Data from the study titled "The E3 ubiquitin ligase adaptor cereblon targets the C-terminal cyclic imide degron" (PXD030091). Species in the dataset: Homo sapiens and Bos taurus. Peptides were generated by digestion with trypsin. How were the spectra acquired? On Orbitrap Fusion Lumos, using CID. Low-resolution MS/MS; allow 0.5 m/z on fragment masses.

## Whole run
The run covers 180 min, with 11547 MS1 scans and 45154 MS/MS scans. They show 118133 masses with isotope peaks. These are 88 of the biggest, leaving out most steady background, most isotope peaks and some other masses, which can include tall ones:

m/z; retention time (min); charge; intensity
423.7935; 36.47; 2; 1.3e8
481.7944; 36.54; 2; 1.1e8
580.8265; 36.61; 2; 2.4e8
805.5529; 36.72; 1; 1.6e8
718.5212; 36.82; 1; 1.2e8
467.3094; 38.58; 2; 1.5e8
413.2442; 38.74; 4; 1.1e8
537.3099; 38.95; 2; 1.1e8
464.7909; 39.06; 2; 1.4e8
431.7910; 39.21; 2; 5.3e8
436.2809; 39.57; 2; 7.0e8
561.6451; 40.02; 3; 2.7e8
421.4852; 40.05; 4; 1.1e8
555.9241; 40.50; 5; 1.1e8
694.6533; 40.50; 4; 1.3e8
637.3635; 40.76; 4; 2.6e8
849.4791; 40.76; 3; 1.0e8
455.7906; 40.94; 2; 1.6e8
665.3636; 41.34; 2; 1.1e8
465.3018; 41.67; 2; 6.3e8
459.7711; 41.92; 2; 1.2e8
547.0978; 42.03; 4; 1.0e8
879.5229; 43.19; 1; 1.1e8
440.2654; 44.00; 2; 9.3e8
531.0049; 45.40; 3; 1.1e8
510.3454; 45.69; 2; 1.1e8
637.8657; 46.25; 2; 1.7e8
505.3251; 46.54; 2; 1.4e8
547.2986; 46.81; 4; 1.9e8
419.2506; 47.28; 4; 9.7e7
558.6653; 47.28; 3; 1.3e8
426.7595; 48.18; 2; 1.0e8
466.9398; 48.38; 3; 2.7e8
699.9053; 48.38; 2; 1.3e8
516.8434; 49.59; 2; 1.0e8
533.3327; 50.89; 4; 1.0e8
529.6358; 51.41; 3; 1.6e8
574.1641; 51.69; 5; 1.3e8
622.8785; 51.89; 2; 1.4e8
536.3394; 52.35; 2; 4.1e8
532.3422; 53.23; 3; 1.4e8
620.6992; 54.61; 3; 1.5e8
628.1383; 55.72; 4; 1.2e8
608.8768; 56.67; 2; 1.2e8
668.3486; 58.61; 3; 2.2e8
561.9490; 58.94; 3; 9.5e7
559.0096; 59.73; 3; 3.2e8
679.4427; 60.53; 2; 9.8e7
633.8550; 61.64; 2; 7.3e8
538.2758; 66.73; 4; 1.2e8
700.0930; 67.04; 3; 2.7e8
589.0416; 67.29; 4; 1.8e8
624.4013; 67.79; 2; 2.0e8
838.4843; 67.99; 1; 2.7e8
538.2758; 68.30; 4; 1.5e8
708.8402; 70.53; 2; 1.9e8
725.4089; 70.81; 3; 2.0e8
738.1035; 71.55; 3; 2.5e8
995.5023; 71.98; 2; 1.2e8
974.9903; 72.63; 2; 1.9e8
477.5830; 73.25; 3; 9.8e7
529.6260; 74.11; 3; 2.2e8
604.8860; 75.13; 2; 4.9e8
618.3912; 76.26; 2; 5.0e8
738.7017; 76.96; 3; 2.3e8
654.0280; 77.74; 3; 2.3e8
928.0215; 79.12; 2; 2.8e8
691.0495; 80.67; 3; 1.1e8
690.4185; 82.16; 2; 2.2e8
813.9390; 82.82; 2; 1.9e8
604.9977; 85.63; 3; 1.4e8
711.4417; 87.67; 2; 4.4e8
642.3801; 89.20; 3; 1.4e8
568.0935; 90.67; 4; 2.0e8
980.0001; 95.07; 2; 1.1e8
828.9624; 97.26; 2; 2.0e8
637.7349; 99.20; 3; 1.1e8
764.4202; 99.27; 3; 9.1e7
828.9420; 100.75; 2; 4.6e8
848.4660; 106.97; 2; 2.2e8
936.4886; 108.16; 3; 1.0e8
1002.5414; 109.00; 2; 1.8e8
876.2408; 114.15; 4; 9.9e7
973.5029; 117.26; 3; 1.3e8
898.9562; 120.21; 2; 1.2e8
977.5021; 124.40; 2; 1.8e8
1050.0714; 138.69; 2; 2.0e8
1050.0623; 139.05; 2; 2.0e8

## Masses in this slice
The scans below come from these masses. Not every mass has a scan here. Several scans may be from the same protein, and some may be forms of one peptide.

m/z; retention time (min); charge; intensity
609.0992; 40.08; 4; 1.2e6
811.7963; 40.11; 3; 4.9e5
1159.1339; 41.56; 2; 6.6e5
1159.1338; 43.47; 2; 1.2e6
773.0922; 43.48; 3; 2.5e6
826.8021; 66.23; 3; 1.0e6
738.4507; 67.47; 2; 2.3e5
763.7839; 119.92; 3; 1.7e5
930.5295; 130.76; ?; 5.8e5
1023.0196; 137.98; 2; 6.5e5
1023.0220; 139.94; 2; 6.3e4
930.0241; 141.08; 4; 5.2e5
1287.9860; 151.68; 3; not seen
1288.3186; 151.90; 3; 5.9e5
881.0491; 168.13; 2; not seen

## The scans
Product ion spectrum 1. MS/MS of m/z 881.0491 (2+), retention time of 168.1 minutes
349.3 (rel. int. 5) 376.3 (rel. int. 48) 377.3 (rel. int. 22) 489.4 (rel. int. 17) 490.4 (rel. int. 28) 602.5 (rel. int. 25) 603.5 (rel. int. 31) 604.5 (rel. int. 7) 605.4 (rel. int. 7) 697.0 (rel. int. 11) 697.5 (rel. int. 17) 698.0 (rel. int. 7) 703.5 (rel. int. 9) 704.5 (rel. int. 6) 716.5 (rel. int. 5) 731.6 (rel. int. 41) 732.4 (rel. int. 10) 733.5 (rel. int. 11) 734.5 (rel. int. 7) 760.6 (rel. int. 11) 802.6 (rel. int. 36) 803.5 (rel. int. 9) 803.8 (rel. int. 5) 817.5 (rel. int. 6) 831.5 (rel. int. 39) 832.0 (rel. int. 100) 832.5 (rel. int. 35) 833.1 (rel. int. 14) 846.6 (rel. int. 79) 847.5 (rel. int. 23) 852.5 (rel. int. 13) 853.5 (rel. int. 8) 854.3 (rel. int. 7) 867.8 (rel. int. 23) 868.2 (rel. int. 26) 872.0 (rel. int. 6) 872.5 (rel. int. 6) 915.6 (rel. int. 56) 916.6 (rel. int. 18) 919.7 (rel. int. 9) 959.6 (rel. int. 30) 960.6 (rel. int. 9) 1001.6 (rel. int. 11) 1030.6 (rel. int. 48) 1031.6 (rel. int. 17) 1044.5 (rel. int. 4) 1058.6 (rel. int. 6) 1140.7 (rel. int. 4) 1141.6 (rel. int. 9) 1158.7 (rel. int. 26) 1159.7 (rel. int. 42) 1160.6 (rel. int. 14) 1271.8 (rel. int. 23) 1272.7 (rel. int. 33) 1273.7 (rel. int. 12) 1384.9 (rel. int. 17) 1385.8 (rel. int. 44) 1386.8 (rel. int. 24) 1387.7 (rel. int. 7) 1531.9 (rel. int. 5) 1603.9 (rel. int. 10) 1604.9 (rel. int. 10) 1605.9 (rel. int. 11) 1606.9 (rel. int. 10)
ID: (tmt)-FLLQDIAELIK(tmt)
P(correct): 0.99
Source protein: NAD-dependent protein deacetylase (SIRT3, G5E521)
Peaks accounted for: 349.3 a1; 376.3 y1; 377.3 b1; 489.4 y2; 490.4 b2; 602.5 y3; 603.5 b3; 604.5 b3 13C; 703.5 a4; 731.6 y4; 732.4 y4 13C; 802.6 y5; 803.5 y5 13C; 846.6 b5; 847.5 b5 13C; 872.0 precursor-H2O(2+); 915.6 y6; 916.6 y6 13C; 959.6 b6; 960.6 b6 13C; 1030.6 y7; 1031.6 y7 13C; 1140.7 y8-H2O; 1141.6 b8-H2O; 1158.7 y8; 1159.7 b8; 1160.6 b8 13C; 1271.8 y9; 1272.7 b9; 1273.7 b9 13C; 1384.9 y10; 1385.8 b10; 1386.8 b10 13C

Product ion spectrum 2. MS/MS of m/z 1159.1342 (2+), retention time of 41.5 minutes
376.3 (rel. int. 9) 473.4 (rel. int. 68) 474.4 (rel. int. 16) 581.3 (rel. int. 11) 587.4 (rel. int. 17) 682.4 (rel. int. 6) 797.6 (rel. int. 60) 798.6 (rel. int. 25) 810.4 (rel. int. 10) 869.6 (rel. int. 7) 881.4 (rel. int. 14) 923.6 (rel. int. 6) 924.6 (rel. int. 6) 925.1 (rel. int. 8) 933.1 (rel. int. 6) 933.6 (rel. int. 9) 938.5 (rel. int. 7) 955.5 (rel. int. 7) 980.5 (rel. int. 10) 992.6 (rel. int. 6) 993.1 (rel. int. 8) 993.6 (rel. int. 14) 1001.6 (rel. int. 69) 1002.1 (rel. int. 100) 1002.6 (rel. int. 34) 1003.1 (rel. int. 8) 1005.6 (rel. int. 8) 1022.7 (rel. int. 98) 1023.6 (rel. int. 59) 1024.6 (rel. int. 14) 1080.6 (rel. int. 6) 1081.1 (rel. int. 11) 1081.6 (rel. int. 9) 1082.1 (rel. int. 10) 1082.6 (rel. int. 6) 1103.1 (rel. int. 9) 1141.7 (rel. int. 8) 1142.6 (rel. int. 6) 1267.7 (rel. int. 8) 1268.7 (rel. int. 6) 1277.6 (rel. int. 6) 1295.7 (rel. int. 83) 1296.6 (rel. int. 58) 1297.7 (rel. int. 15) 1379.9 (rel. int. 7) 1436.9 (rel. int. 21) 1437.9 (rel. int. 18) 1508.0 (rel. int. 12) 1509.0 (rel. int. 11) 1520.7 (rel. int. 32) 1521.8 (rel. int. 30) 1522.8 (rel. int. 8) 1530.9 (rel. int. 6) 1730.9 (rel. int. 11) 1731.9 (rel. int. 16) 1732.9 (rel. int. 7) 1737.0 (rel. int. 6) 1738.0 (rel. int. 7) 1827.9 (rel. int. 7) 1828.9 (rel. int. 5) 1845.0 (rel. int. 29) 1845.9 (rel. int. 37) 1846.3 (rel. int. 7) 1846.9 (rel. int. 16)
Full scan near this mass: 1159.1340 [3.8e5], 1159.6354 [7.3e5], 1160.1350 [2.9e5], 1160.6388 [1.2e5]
ID: (ac)-ASDHQTQAGK(tmt)PQPLNPK(tmt)
P(correct): 0.99
Source protein: Beta-crystallin B2 (CRYBB2, P02522)
Peaks accounted for: 376.3 y1; 473.4 y2; 474.4 y2 13C; 581.3 b5; 587.4 y3; 682.4 b6; 797.6 y5; 798.6 y5 13C; 810.4 b7; 881.4 b8; 933.1 y13(2+); 938.5 b9; 992.6 y14-H2O(2+); 1001.6 y14(2+); 1005.6 y7-NH3; 1022.7 y7; 1023.6 y7 13C; 1267.7 a10; 1277.6 b10-H2O; 1295.7 b10; 1296.6 b10 13C; 1379.9 y8; 1436.9 y9; 1437.9 y9 13C; 1508.0 y10; 1509.0 y10 13C; 1520.7 b12; 1521.8 b12 13C; 1730.9 b14; 1737.0 y12; 1738.0 y12 13C; 1827.9 b15-NH3; 1828.9 b15-NH3 13C; 1845.0 b15; 1845.9 b15 13C

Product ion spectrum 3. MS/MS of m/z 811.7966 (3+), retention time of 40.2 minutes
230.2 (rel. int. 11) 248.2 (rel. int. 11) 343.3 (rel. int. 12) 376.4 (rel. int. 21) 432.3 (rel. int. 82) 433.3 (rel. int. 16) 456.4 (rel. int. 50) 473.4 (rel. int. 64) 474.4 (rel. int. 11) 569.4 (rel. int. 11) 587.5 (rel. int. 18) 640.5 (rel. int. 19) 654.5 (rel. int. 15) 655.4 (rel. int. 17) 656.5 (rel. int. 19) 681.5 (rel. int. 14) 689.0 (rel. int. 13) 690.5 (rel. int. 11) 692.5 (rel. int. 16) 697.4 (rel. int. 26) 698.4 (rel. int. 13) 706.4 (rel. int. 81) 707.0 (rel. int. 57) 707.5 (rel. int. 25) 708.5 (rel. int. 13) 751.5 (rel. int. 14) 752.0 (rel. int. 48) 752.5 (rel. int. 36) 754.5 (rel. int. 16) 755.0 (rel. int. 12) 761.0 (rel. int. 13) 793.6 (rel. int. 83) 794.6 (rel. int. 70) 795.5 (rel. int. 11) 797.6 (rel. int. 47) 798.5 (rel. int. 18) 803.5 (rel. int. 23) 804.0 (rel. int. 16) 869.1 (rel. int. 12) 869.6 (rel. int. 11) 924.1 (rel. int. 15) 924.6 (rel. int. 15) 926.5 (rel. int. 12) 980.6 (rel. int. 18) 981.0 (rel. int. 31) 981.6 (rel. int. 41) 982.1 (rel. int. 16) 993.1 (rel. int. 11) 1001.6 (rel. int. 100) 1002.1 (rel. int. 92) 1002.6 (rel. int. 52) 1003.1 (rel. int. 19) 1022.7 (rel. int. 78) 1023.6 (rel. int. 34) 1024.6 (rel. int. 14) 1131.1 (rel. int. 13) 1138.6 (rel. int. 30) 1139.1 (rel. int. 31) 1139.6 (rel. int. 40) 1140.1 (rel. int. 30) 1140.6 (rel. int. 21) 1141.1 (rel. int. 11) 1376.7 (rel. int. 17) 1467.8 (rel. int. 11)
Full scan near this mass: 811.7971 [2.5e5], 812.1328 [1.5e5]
Against scan 2, this peptide measures about 116.11 Da heavier. The peaks in common include scan 2's y1, y2, y3, y5, y7 and y14(2+). Shifted by that mass: scan 2's b5 to 697.4 (b4 here), b7 to 926.5 (b6 here).
ID: (tmt)-SDHQTQAGK(tmt)PQPLNPK(tmt)
P(correct): 0.99
Source protein: Beta-crystallin B2 (CRYBB2, P02522)
Peaks accounted for: 376.4 y1; 432.3 b2; 433.3 b2 13C; 456.4 y2-NH3; 473.4 y2; 474.4 y2 13C; 569.4 b3; 587.5 y3; 654.5 b14(3+); 690.5 y8(2+); 697.4 b4; 698.4 b4 13C; 706.4 b9(2+); 754.5 y10(2+); 797.6 y5; 869.1 y12(2+); 924.1 b13(2+); 926.5 b6; 980.6 b7-NH3; 981.0 b14(2+); 1001.6 y14(2+); 1022.7 y7; 1023.6 y7 13C

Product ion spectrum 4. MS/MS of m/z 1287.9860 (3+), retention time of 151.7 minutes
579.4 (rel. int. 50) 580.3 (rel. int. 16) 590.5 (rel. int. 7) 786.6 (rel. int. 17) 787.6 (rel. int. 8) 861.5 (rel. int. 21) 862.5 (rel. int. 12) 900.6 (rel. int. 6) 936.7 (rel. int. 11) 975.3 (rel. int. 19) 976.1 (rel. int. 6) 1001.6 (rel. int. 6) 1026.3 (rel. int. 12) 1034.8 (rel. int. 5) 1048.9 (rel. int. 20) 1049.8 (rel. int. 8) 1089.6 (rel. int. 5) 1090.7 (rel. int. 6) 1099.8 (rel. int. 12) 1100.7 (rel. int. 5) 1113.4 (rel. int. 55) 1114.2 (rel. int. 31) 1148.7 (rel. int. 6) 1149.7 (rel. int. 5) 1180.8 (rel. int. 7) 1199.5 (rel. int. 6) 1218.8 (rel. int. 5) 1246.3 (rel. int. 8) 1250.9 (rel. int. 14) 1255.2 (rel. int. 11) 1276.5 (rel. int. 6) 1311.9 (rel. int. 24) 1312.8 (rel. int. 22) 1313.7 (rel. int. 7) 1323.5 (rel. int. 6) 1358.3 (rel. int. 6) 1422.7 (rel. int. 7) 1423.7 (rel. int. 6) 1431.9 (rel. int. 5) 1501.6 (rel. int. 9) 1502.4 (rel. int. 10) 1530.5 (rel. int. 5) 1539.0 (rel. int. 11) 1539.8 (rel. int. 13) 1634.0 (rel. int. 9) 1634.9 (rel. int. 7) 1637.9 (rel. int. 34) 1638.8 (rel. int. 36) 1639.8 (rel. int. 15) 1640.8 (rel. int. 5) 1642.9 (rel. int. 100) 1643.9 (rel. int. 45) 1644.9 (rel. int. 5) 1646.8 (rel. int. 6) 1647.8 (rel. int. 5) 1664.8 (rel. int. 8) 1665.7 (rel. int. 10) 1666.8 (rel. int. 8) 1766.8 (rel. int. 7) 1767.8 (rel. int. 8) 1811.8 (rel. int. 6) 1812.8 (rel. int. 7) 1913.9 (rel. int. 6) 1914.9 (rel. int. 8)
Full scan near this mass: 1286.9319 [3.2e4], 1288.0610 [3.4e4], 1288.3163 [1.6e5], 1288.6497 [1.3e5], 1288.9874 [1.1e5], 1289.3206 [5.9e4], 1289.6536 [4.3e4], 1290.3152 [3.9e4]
ID: (tmt)-FSDPGQPMSFVLEFHFEPNDYFTNPVLTK(tmt)
P(correct): 0.90
Source protein: Nucleosome assembly protein 1 like 4 (NAP1L4, F1N7X3)
Peaks accounted for: 579.4 b3; 580.3 b3 13C; 590.5 y3; 786.6 y5; 787.6 y5 13C; 861.5 b6; 862.5 b6 13C; 900.6 y6; 975.3 b15(2+); 1001.6 y7; 1026.3 y15(2+); 1048.9 b16(2+); 1089.6 b8; 1090.7 y16-H2O(2+); 1099.8 y16(2+); 1113.4 b17(2+); 1148.7 y8; 1149.7 y8 13C; 1218.8 b19(2+); 1311.9 y9; 1312.8 y9 13C; 1323.5 b10; 1501.6 y23(2+); 1539.0 b24(2+); 1637.9 y12; 1638.8 y12 13C; 1646.8 b13-H2O; 1664.8 b13; 1665.7 b13 13C; 1766.8 y13; 1767.8 y13 13C; 1811.8 b14; 1812.8 b14 13C

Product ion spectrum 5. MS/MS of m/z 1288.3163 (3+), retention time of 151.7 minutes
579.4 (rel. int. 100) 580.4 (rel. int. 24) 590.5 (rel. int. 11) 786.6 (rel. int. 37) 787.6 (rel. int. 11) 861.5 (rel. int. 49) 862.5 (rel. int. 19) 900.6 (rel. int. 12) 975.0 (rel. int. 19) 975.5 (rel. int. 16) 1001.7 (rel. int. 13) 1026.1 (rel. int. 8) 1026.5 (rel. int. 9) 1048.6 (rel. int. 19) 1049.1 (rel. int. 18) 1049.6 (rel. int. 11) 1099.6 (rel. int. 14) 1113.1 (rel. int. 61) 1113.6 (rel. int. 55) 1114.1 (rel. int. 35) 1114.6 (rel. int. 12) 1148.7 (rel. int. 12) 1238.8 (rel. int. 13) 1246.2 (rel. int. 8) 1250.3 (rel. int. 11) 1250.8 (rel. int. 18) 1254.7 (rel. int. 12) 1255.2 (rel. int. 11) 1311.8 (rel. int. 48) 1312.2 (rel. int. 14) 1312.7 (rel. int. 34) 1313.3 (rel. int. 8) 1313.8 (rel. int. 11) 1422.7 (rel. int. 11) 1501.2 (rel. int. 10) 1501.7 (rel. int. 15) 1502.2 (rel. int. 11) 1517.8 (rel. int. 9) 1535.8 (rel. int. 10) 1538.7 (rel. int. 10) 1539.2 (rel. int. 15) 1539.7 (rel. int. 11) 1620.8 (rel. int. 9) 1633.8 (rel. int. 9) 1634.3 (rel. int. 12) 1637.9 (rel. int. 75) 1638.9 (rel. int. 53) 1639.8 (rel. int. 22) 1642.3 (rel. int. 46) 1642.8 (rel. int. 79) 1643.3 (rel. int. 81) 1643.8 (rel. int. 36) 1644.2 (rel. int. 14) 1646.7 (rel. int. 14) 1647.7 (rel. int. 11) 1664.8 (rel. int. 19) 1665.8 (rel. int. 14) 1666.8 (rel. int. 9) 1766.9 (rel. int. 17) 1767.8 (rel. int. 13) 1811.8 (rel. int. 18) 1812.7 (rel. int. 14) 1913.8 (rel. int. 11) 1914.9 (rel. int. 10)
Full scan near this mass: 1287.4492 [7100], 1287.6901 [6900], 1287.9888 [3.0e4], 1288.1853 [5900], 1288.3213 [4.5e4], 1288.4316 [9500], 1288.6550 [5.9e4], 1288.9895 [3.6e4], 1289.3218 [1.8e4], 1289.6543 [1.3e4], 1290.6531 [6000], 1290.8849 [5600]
ID: (tmt)-FSDPGQPMSFVLEFHFEPDDYFTNPVLTK(tmt)
P(correct): 0.65
Runners-up: (tmt)-FSDPGQPMSFVLEFHFEPNDYFTNPVLTK(tmt) with an M+1 precursor 0.25
The evidence is split between these peptides.
Peaks accounted for under the best match: 579.4 b3; 580.4 b3 13C; 590.5 y3; 786.6 y5; 787.6 y5 13C; 861.5 b6; 862.5 b6 13C; 900.6 y6; 975.0 b15(2+); 1001.7 y7; 1026.5 y15(2+); 1048.6 b16(2+); 1113.1 b17(2+); 1148.7 y8; 1311.8 y9; 1422.7 b11; 1501.7 y23(2+); 1517.8 b12-H2O; 1535.8 b12; 1539.2 b24(2+); 1620.8 y12-H2O; 1643.3 y26(2+); 1646.7 b13-H2O; 1647.7 b13-H2O 13C; 1664.8 b13; 1665.8 b13 13C; 1811.8 b14; 1812.7 b14 13C

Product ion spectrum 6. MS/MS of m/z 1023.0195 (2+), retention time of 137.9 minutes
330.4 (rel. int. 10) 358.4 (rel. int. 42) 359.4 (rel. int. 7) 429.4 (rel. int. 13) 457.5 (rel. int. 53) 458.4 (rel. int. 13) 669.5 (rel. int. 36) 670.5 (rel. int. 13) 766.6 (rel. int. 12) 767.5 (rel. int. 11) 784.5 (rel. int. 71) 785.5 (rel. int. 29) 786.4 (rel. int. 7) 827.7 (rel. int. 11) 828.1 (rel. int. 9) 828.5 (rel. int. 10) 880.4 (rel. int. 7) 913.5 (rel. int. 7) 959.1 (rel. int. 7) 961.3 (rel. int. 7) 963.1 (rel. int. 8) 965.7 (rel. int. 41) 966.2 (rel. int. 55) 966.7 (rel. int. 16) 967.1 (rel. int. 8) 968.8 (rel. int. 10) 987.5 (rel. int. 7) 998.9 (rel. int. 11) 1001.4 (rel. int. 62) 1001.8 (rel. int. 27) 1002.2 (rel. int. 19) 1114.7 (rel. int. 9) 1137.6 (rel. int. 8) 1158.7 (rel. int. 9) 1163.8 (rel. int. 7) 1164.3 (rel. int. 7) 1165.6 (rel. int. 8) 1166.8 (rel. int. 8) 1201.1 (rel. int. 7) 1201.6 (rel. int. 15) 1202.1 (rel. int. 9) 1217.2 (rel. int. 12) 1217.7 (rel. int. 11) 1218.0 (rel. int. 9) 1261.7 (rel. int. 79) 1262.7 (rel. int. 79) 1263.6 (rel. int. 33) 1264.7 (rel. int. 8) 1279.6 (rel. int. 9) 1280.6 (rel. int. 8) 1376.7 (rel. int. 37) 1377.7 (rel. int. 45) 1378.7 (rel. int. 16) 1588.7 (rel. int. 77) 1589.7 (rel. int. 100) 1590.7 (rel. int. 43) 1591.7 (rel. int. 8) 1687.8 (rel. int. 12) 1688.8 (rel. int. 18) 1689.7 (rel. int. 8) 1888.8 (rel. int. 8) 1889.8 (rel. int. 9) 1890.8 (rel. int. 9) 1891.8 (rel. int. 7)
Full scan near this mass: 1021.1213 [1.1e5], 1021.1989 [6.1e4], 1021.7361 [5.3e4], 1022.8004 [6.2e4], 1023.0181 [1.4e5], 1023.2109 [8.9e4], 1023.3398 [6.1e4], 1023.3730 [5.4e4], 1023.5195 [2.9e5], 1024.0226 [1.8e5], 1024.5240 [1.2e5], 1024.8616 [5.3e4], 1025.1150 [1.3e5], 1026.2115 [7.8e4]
ID: (tmt)-QVPN(deam)DSFFNFFSPLR
P(correct): 0.70
Runners-up: other 0.30
Source protein: Nucleosome assembly protein 1 like 4 (NAP1L4, F1N7X3), if the peptide is right
Peaks accounted for: 330.4 a1; 358.4 b1; 359.4 b1 13C; 429.4 a2; 457.5 b2; 458.4 b2 13C; 669.5 b4; 670.5 b4 13C; 766.6 y6; 784.5 b5; 785.5 b5 13C; 880.4 y7; 1137.6 a8; 1165.6 b8; 1261.7 y10; 1262.7 b9-NH3; 1263.6 b9-NH3 13C; 1279.6 b9; 1280.6 b9 13C; 1376.7 y11; 1588.7 y13; 1687.8 y14

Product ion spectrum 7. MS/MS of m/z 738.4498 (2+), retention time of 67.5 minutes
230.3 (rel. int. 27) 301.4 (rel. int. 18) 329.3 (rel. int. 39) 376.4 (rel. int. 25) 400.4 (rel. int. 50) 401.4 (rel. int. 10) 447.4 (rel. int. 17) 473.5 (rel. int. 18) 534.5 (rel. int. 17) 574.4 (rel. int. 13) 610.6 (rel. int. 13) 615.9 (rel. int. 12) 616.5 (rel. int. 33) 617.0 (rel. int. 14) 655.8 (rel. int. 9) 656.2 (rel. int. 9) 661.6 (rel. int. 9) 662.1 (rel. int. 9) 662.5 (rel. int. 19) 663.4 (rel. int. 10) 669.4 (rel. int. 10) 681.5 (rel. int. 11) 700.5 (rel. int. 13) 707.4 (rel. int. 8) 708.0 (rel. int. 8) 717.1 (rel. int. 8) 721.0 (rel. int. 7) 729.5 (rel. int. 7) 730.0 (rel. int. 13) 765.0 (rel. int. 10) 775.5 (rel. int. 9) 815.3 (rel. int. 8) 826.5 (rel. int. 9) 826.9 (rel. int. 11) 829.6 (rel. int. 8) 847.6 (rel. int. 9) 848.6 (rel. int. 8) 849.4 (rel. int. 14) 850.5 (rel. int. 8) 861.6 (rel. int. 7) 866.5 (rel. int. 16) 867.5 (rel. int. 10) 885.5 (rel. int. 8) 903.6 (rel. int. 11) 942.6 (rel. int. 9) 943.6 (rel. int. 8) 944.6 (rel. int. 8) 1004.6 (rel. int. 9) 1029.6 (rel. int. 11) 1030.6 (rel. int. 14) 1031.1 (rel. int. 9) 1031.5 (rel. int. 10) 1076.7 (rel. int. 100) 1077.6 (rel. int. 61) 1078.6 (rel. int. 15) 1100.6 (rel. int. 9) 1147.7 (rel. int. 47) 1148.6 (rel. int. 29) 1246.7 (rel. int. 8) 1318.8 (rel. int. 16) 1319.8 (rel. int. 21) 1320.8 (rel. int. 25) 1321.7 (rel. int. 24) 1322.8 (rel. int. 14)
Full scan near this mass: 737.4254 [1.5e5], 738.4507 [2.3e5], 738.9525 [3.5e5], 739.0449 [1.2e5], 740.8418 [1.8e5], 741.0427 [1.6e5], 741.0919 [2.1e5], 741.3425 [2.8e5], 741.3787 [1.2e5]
ID: (tmt)-VAPIQGFSAK(tmt)
P(correct): 0.99
Source protein: Cytochrome c oxidase subunit 4 isoform 1, mitochondrial (COX4I1, P00423)
Peaks accounted for: 301.4 a1; 329.3 b1; 376.4 y1; 400.4 b2; 401.4 b2 13C; 447.4 y2; 534.5 y3; 574.4 y9(2+); 610.6 b4; 681.5 y4; 729.5 precursor-H2O(2+); 866.5 y6; 867.5 y6 13C; 942.6 b7; 1029.6 b8; 1076.7 y8; 1077.6 y8 13C; 1100.6 b9; 1147.7 y9; 1148.6 y9 13C

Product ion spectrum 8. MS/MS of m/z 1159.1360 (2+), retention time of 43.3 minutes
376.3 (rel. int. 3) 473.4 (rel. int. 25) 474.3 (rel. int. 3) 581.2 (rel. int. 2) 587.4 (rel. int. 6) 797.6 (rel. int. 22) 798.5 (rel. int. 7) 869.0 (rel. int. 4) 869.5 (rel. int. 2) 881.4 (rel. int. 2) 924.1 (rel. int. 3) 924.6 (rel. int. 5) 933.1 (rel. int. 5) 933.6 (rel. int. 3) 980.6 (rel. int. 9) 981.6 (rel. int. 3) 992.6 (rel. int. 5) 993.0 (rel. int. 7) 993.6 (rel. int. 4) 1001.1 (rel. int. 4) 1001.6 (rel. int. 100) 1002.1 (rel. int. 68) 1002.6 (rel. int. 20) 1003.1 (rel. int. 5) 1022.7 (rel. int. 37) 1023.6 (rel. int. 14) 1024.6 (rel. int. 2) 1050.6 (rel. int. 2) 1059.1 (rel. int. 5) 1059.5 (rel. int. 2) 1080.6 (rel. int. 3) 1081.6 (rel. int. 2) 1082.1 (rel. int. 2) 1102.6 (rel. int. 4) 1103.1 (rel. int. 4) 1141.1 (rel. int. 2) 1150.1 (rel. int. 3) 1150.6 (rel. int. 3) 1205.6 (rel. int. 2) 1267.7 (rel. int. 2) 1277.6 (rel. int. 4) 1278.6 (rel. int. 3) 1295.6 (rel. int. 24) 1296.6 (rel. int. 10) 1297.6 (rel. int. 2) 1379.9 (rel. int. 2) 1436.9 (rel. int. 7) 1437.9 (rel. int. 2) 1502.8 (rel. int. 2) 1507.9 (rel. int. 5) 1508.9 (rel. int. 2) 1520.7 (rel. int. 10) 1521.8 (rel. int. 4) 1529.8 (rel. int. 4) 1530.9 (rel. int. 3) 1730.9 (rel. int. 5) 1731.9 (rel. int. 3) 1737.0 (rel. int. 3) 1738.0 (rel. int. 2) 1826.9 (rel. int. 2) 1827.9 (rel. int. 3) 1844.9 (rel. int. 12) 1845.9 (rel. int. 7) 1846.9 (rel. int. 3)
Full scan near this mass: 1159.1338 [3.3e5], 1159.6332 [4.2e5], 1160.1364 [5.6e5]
The same precursor as scan 2, but 2 min later. Shared peaks include that scan's y5, y7, y8, y9, y10, y12, y13(2+) and y14(2+).
ID: (ac)-ASDHQTQAGK(tmt)PQPLNPK(tmt)
P(correct): 0.99
Source protein: Beta-crystallin B2 (CRYBB2, P02522)
Peaks accounted for: 376.3 y1; 473.4 y2; 474.3 y2 13C; 581.2 b5; 587.4 y3; 797.6 y5; 798.5 y5 13C; 869.0 y12(2+); 881.4 b8; 924.1 y13-H2O(2+); 933.1 y13(2+); 1001.6 y14(2+); 1022.7 y7; 1023.6 y7 13C; 1059.1 y15(2+); 1102.6 y16(2+); 1150.1 precursor-H2O(2+); 1267.7 a10; 1277.6 b10-H2O; 1295.6 b10; 1296.6 b10 13C; 1379.9 y8; 1436.9 y9; 1437.9 y9 13C; 1502.8 b12-H2O; 1507.9 y10; 1508.9 y10 13C; 1520.7 b12; 1521.8 b12 13C; 1730.9 b14; 1731.9 b14 13C; 1737.0 y12; 1738.0 y12 13C; 1826.9 b15-H2O; 1827.9 b15-NH3; 1844.9 b15; 1845.9 b15 13C

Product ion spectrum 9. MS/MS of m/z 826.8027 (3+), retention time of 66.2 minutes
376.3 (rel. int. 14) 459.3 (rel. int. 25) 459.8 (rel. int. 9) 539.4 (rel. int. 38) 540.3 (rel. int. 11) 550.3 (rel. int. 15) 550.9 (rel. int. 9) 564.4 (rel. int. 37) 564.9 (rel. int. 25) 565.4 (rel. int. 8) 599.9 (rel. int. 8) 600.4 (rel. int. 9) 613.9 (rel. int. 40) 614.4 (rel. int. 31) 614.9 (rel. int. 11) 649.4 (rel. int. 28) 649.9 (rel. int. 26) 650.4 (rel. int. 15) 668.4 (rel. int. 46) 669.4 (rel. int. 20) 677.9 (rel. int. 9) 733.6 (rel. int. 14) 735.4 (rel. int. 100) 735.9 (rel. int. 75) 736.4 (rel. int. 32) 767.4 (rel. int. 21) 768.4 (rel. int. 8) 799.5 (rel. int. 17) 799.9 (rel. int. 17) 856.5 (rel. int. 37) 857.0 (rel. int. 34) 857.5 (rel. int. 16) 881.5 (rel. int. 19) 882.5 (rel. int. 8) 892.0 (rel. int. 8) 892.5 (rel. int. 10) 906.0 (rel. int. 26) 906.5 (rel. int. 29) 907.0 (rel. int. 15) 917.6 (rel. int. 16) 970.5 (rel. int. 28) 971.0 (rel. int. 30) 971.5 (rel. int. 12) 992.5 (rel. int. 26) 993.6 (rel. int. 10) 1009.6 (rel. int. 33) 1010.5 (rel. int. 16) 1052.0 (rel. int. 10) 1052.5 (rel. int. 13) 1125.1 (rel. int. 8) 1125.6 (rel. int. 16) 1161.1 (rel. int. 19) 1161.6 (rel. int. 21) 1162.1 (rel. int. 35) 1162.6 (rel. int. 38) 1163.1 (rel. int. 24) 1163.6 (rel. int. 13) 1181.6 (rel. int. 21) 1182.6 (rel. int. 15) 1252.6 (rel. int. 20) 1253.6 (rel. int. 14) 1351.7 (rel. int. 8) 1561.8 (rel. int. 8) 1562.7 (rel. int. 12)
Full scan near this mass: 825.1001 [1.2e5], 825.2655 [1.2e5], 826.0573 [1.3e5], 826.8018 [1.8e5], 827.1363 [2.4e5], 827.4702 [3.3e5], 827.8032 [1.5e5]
ID: (tmt)-GC(cam)LK(tmt)PIVAGDQNVEYK(tmt)
P(correct): 0.99
Source protein: Four and a half LIM domains protein 1 (FHL1, A0AAA9S5Q9)
Peaks accounted for: 376.3 y1; 459.3 b4(2+); 539.4 y2; 540.3 y2 13C; 564.4 b6(2+); 613.9 b7(2+); 649.4 b8(2+); 668.4 y3; 669.4 y3 13C; 677.9 b9(2+); 735.4 b10(2+); 767.4 y4; 768.4 y4 13C; 799.9 b11(2+); 856.5 b12(2+); 881.5 y5; 882.5 y5 13C; 906.5 b13(2+); 917.6 b4; 971.0 b14(2+); 992.5 y6-NH3; 993.6 y6-NH3 13C; 1009.6 y6; 1010.5 y6 13C; 1052.5 b15(2+); 1181.6 y8; 1182.6 y8 13C; 1252.6 y9; 1253.6 y9 13C; 1351.7 y10; 1561.8 y12

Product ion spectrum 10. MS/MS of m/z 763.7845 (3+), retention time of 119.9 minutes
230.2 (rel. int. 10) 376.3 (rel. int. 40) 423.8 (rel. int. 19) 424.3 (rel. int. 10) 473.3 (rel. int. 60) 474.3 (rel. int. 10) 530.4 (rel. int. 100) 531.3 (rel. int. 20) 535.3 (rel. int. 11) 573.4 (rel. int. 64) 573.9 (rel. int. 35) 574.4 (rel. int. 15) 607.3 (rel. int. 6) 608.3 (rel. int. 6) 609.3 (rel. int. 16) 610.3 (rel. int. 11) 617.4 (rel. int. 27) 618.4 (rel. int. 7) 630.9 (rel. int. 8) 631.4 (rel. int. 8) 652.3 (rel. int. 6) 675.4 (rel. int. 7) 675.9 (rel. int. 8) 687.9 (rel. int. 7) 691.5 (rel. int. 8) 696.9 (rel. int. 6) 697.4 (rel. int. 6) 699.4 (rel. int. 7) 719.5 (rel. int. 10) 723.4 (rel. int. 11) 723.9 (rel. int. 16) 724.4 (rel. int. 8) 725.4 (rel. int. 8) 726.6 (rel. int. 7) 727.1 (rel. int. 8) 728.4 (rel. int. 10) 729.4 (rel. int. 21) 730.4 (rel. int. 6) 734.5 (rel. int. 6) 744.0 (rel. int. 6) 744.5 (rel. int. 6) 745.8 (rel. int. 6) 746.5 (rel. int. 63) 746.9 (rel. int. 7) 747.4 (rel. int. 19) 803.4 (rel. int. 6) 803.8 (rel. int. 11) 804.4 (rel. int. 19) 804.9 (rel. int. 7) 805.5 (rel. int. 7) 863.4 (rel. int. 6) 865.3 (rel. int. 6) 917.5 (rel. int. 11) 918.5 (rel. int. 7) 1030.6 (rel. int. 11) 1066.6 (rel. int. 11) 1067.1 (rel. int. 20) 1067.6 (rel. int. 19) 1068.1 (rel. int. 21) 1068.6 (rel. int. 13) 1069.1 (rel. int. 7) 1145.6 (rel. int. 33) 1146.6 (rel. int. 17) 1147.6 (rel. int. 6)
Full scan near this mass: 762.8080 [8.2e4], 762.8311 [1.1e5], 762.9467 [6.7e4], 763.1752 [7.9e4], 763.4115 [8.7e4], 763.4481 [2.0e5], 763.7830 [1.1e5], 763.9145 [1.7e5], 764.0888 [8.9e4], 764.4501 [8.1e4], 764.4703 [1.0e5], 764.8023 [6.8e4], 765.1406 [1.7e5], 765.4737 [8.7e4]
ID: (tmt)-K(tmt)K(tmt)NSDDAPWSPK(tmt)
P(correct): 0.99
Source protein: Histone lysine demethylase PHF8 (PHF8, Q9UPP1, Homo sapiens)
Peaks accounted for: 376.3 y1; 473.3 y2; 474.3 y2 13C; 607.3 y9-H2O(2+); 630.9 b5(2+); 723.9 b7(2+); 728.4 y4-H2O; 729.4 y4-NH3; 730.4 y4-NH3 13C; 746.5 y4; 1145.6 b4; 1146.6 b4 13C

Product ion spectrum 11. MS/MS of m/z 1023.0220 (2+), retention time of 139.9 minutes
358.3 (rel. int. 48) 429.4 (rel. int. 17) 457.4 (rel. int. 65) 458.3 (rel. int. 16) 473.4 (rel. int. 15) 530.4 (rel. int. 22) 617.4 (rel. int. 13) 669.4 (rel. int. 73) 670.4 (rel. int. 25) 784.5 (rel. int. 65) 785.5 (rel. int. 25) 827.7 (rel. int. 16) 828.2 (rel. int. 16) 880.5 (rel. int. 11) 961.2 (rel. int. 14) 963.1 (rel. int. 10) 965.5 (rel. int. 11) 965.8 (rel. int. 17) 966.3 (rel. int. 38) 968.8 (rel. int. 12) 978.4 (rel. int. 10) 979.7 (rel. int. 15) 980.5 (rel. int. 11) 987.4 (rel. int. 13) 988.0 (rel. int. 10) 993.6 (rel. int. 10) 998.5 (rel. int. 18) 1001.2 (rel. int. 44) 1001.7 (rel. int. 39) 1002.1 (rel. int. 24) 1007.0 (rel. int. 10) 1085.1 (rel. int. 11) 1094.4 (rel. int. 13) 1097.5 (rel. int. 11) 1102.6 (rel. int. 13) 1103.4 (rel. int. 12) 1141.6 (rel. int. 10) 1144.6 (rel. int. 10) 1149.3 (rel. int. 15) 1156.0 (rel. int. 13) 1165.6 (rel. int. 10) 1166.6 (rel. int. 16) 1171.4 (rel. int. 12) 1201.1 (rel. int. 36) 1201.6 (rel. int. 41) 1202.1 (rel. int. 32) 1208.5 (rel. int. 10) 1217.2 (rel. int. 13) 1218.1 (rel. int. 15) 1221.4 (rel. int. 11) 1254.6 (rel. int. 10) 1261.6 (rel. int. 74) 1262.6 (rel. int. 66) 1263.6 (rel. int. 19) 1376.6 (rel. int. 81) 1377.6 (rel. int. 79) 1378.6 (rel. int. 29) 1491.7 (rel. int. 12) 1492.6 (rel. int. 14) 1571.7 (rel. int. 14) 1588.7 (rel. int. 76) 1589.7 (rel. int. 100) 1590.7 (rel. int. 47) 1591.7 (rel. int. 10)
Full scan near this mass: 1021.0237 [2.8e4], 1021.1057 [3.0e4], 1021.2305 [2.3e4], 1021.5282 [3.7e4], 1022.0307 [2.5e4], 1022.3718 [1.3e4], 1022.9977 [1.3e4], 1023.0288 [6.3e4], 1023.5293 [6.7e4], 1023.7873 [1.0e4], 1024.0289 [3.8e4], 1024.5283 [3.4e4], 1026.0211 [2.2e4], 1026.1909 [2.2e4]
ID: (tmt)-QVPN(deam)DSFFNFFSPLR
P(correct): 0.70
Runners-up: other 0.30
Source protein: Nucleosome assembly protein 1 like 4 (NAP1L4, F1N7X3), if the peptide is right
Peaks accounted for: 358.3 b1; 429.4 a2; 457.4 b2; 458.3 b2 13C; 669.4 b4; 670.4 b4 13C; 784.5 b5; 785.5 b5 13C; 880.5 y7; 1165.6 b8; 1261.6 y10; 1262.6 y10 13C; 1376.6 y11; 1377.6 y11 13C; 1491.7 y12; 1492.6 y12 13C; 1588.7 y13

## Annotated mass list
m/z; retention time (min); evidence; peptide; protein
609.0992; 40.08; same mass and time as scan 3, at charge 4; (tmt)-SDHQTQAGK(tmt)PQPLNPK(tmt); CRYBB2
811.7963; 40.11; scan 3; (tmt)-SDHQTQAGK(tmt)PQPLNPK(tmt); CRYBB2
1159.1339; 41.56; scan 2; (ac)-ASDHQTQAGK(tmt)PQPLNPK(tmt); CRYBB2
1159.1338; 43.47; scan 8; (ac)-ASDHQTQAGK(tmt)PQPLNPK(tmt); CRYBB2
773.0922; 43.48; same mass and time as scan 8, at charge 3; (ac)-ASDHQTQAGK(tmt)PQPLNPK(tmt); CRYBB2
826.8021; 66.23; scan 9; (tmt)-GC(cam)LK(tmt)PIVAGDQNVEYK(tmt); FHL1
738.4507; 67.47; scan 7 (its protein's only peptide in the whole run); (tmt)-VAPIQGFSAK(tmt); COX4I1 (rests on one peptide)
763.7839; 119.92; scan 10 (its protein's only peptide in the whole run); (tmt)-K(tmt)K(tmt)NSDDAPWSPK(tmt); PHF8 (rests on one peptide)
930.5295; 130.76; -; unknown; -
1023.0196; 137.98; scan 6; (tmt)-QVPN(deam)DSFFNFFSPLR (uncertain); NAP1L4, if the peptide is right
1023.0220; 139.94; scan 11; (tmt)-QVPN(deam)DSFFNFFSPLR (uncertain); NAP1L4, if the peptide is right
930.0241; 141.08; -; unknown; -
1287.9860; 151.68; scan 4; (tmt)-FSDPGQPMSFVLEFHFEPNDYFTNPVLTK(tmt); NAP1L4
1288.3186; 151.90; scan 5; (tmt)-FSDPGQPMSFVLEFHFEPDDYFTNPVLTK(tmt) (uncertain); -
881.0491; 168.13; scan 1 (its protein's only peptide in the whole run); (tmt)-FLLQDIAELIK(tmt); SIRT3 (rests on one peptide)

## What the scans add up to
- Scans 2, 3 and 8: 2 peptides of Beta-crystallin B2 (CRYBB2, P02522). These scans cover residues 2-18 of its 205 residues.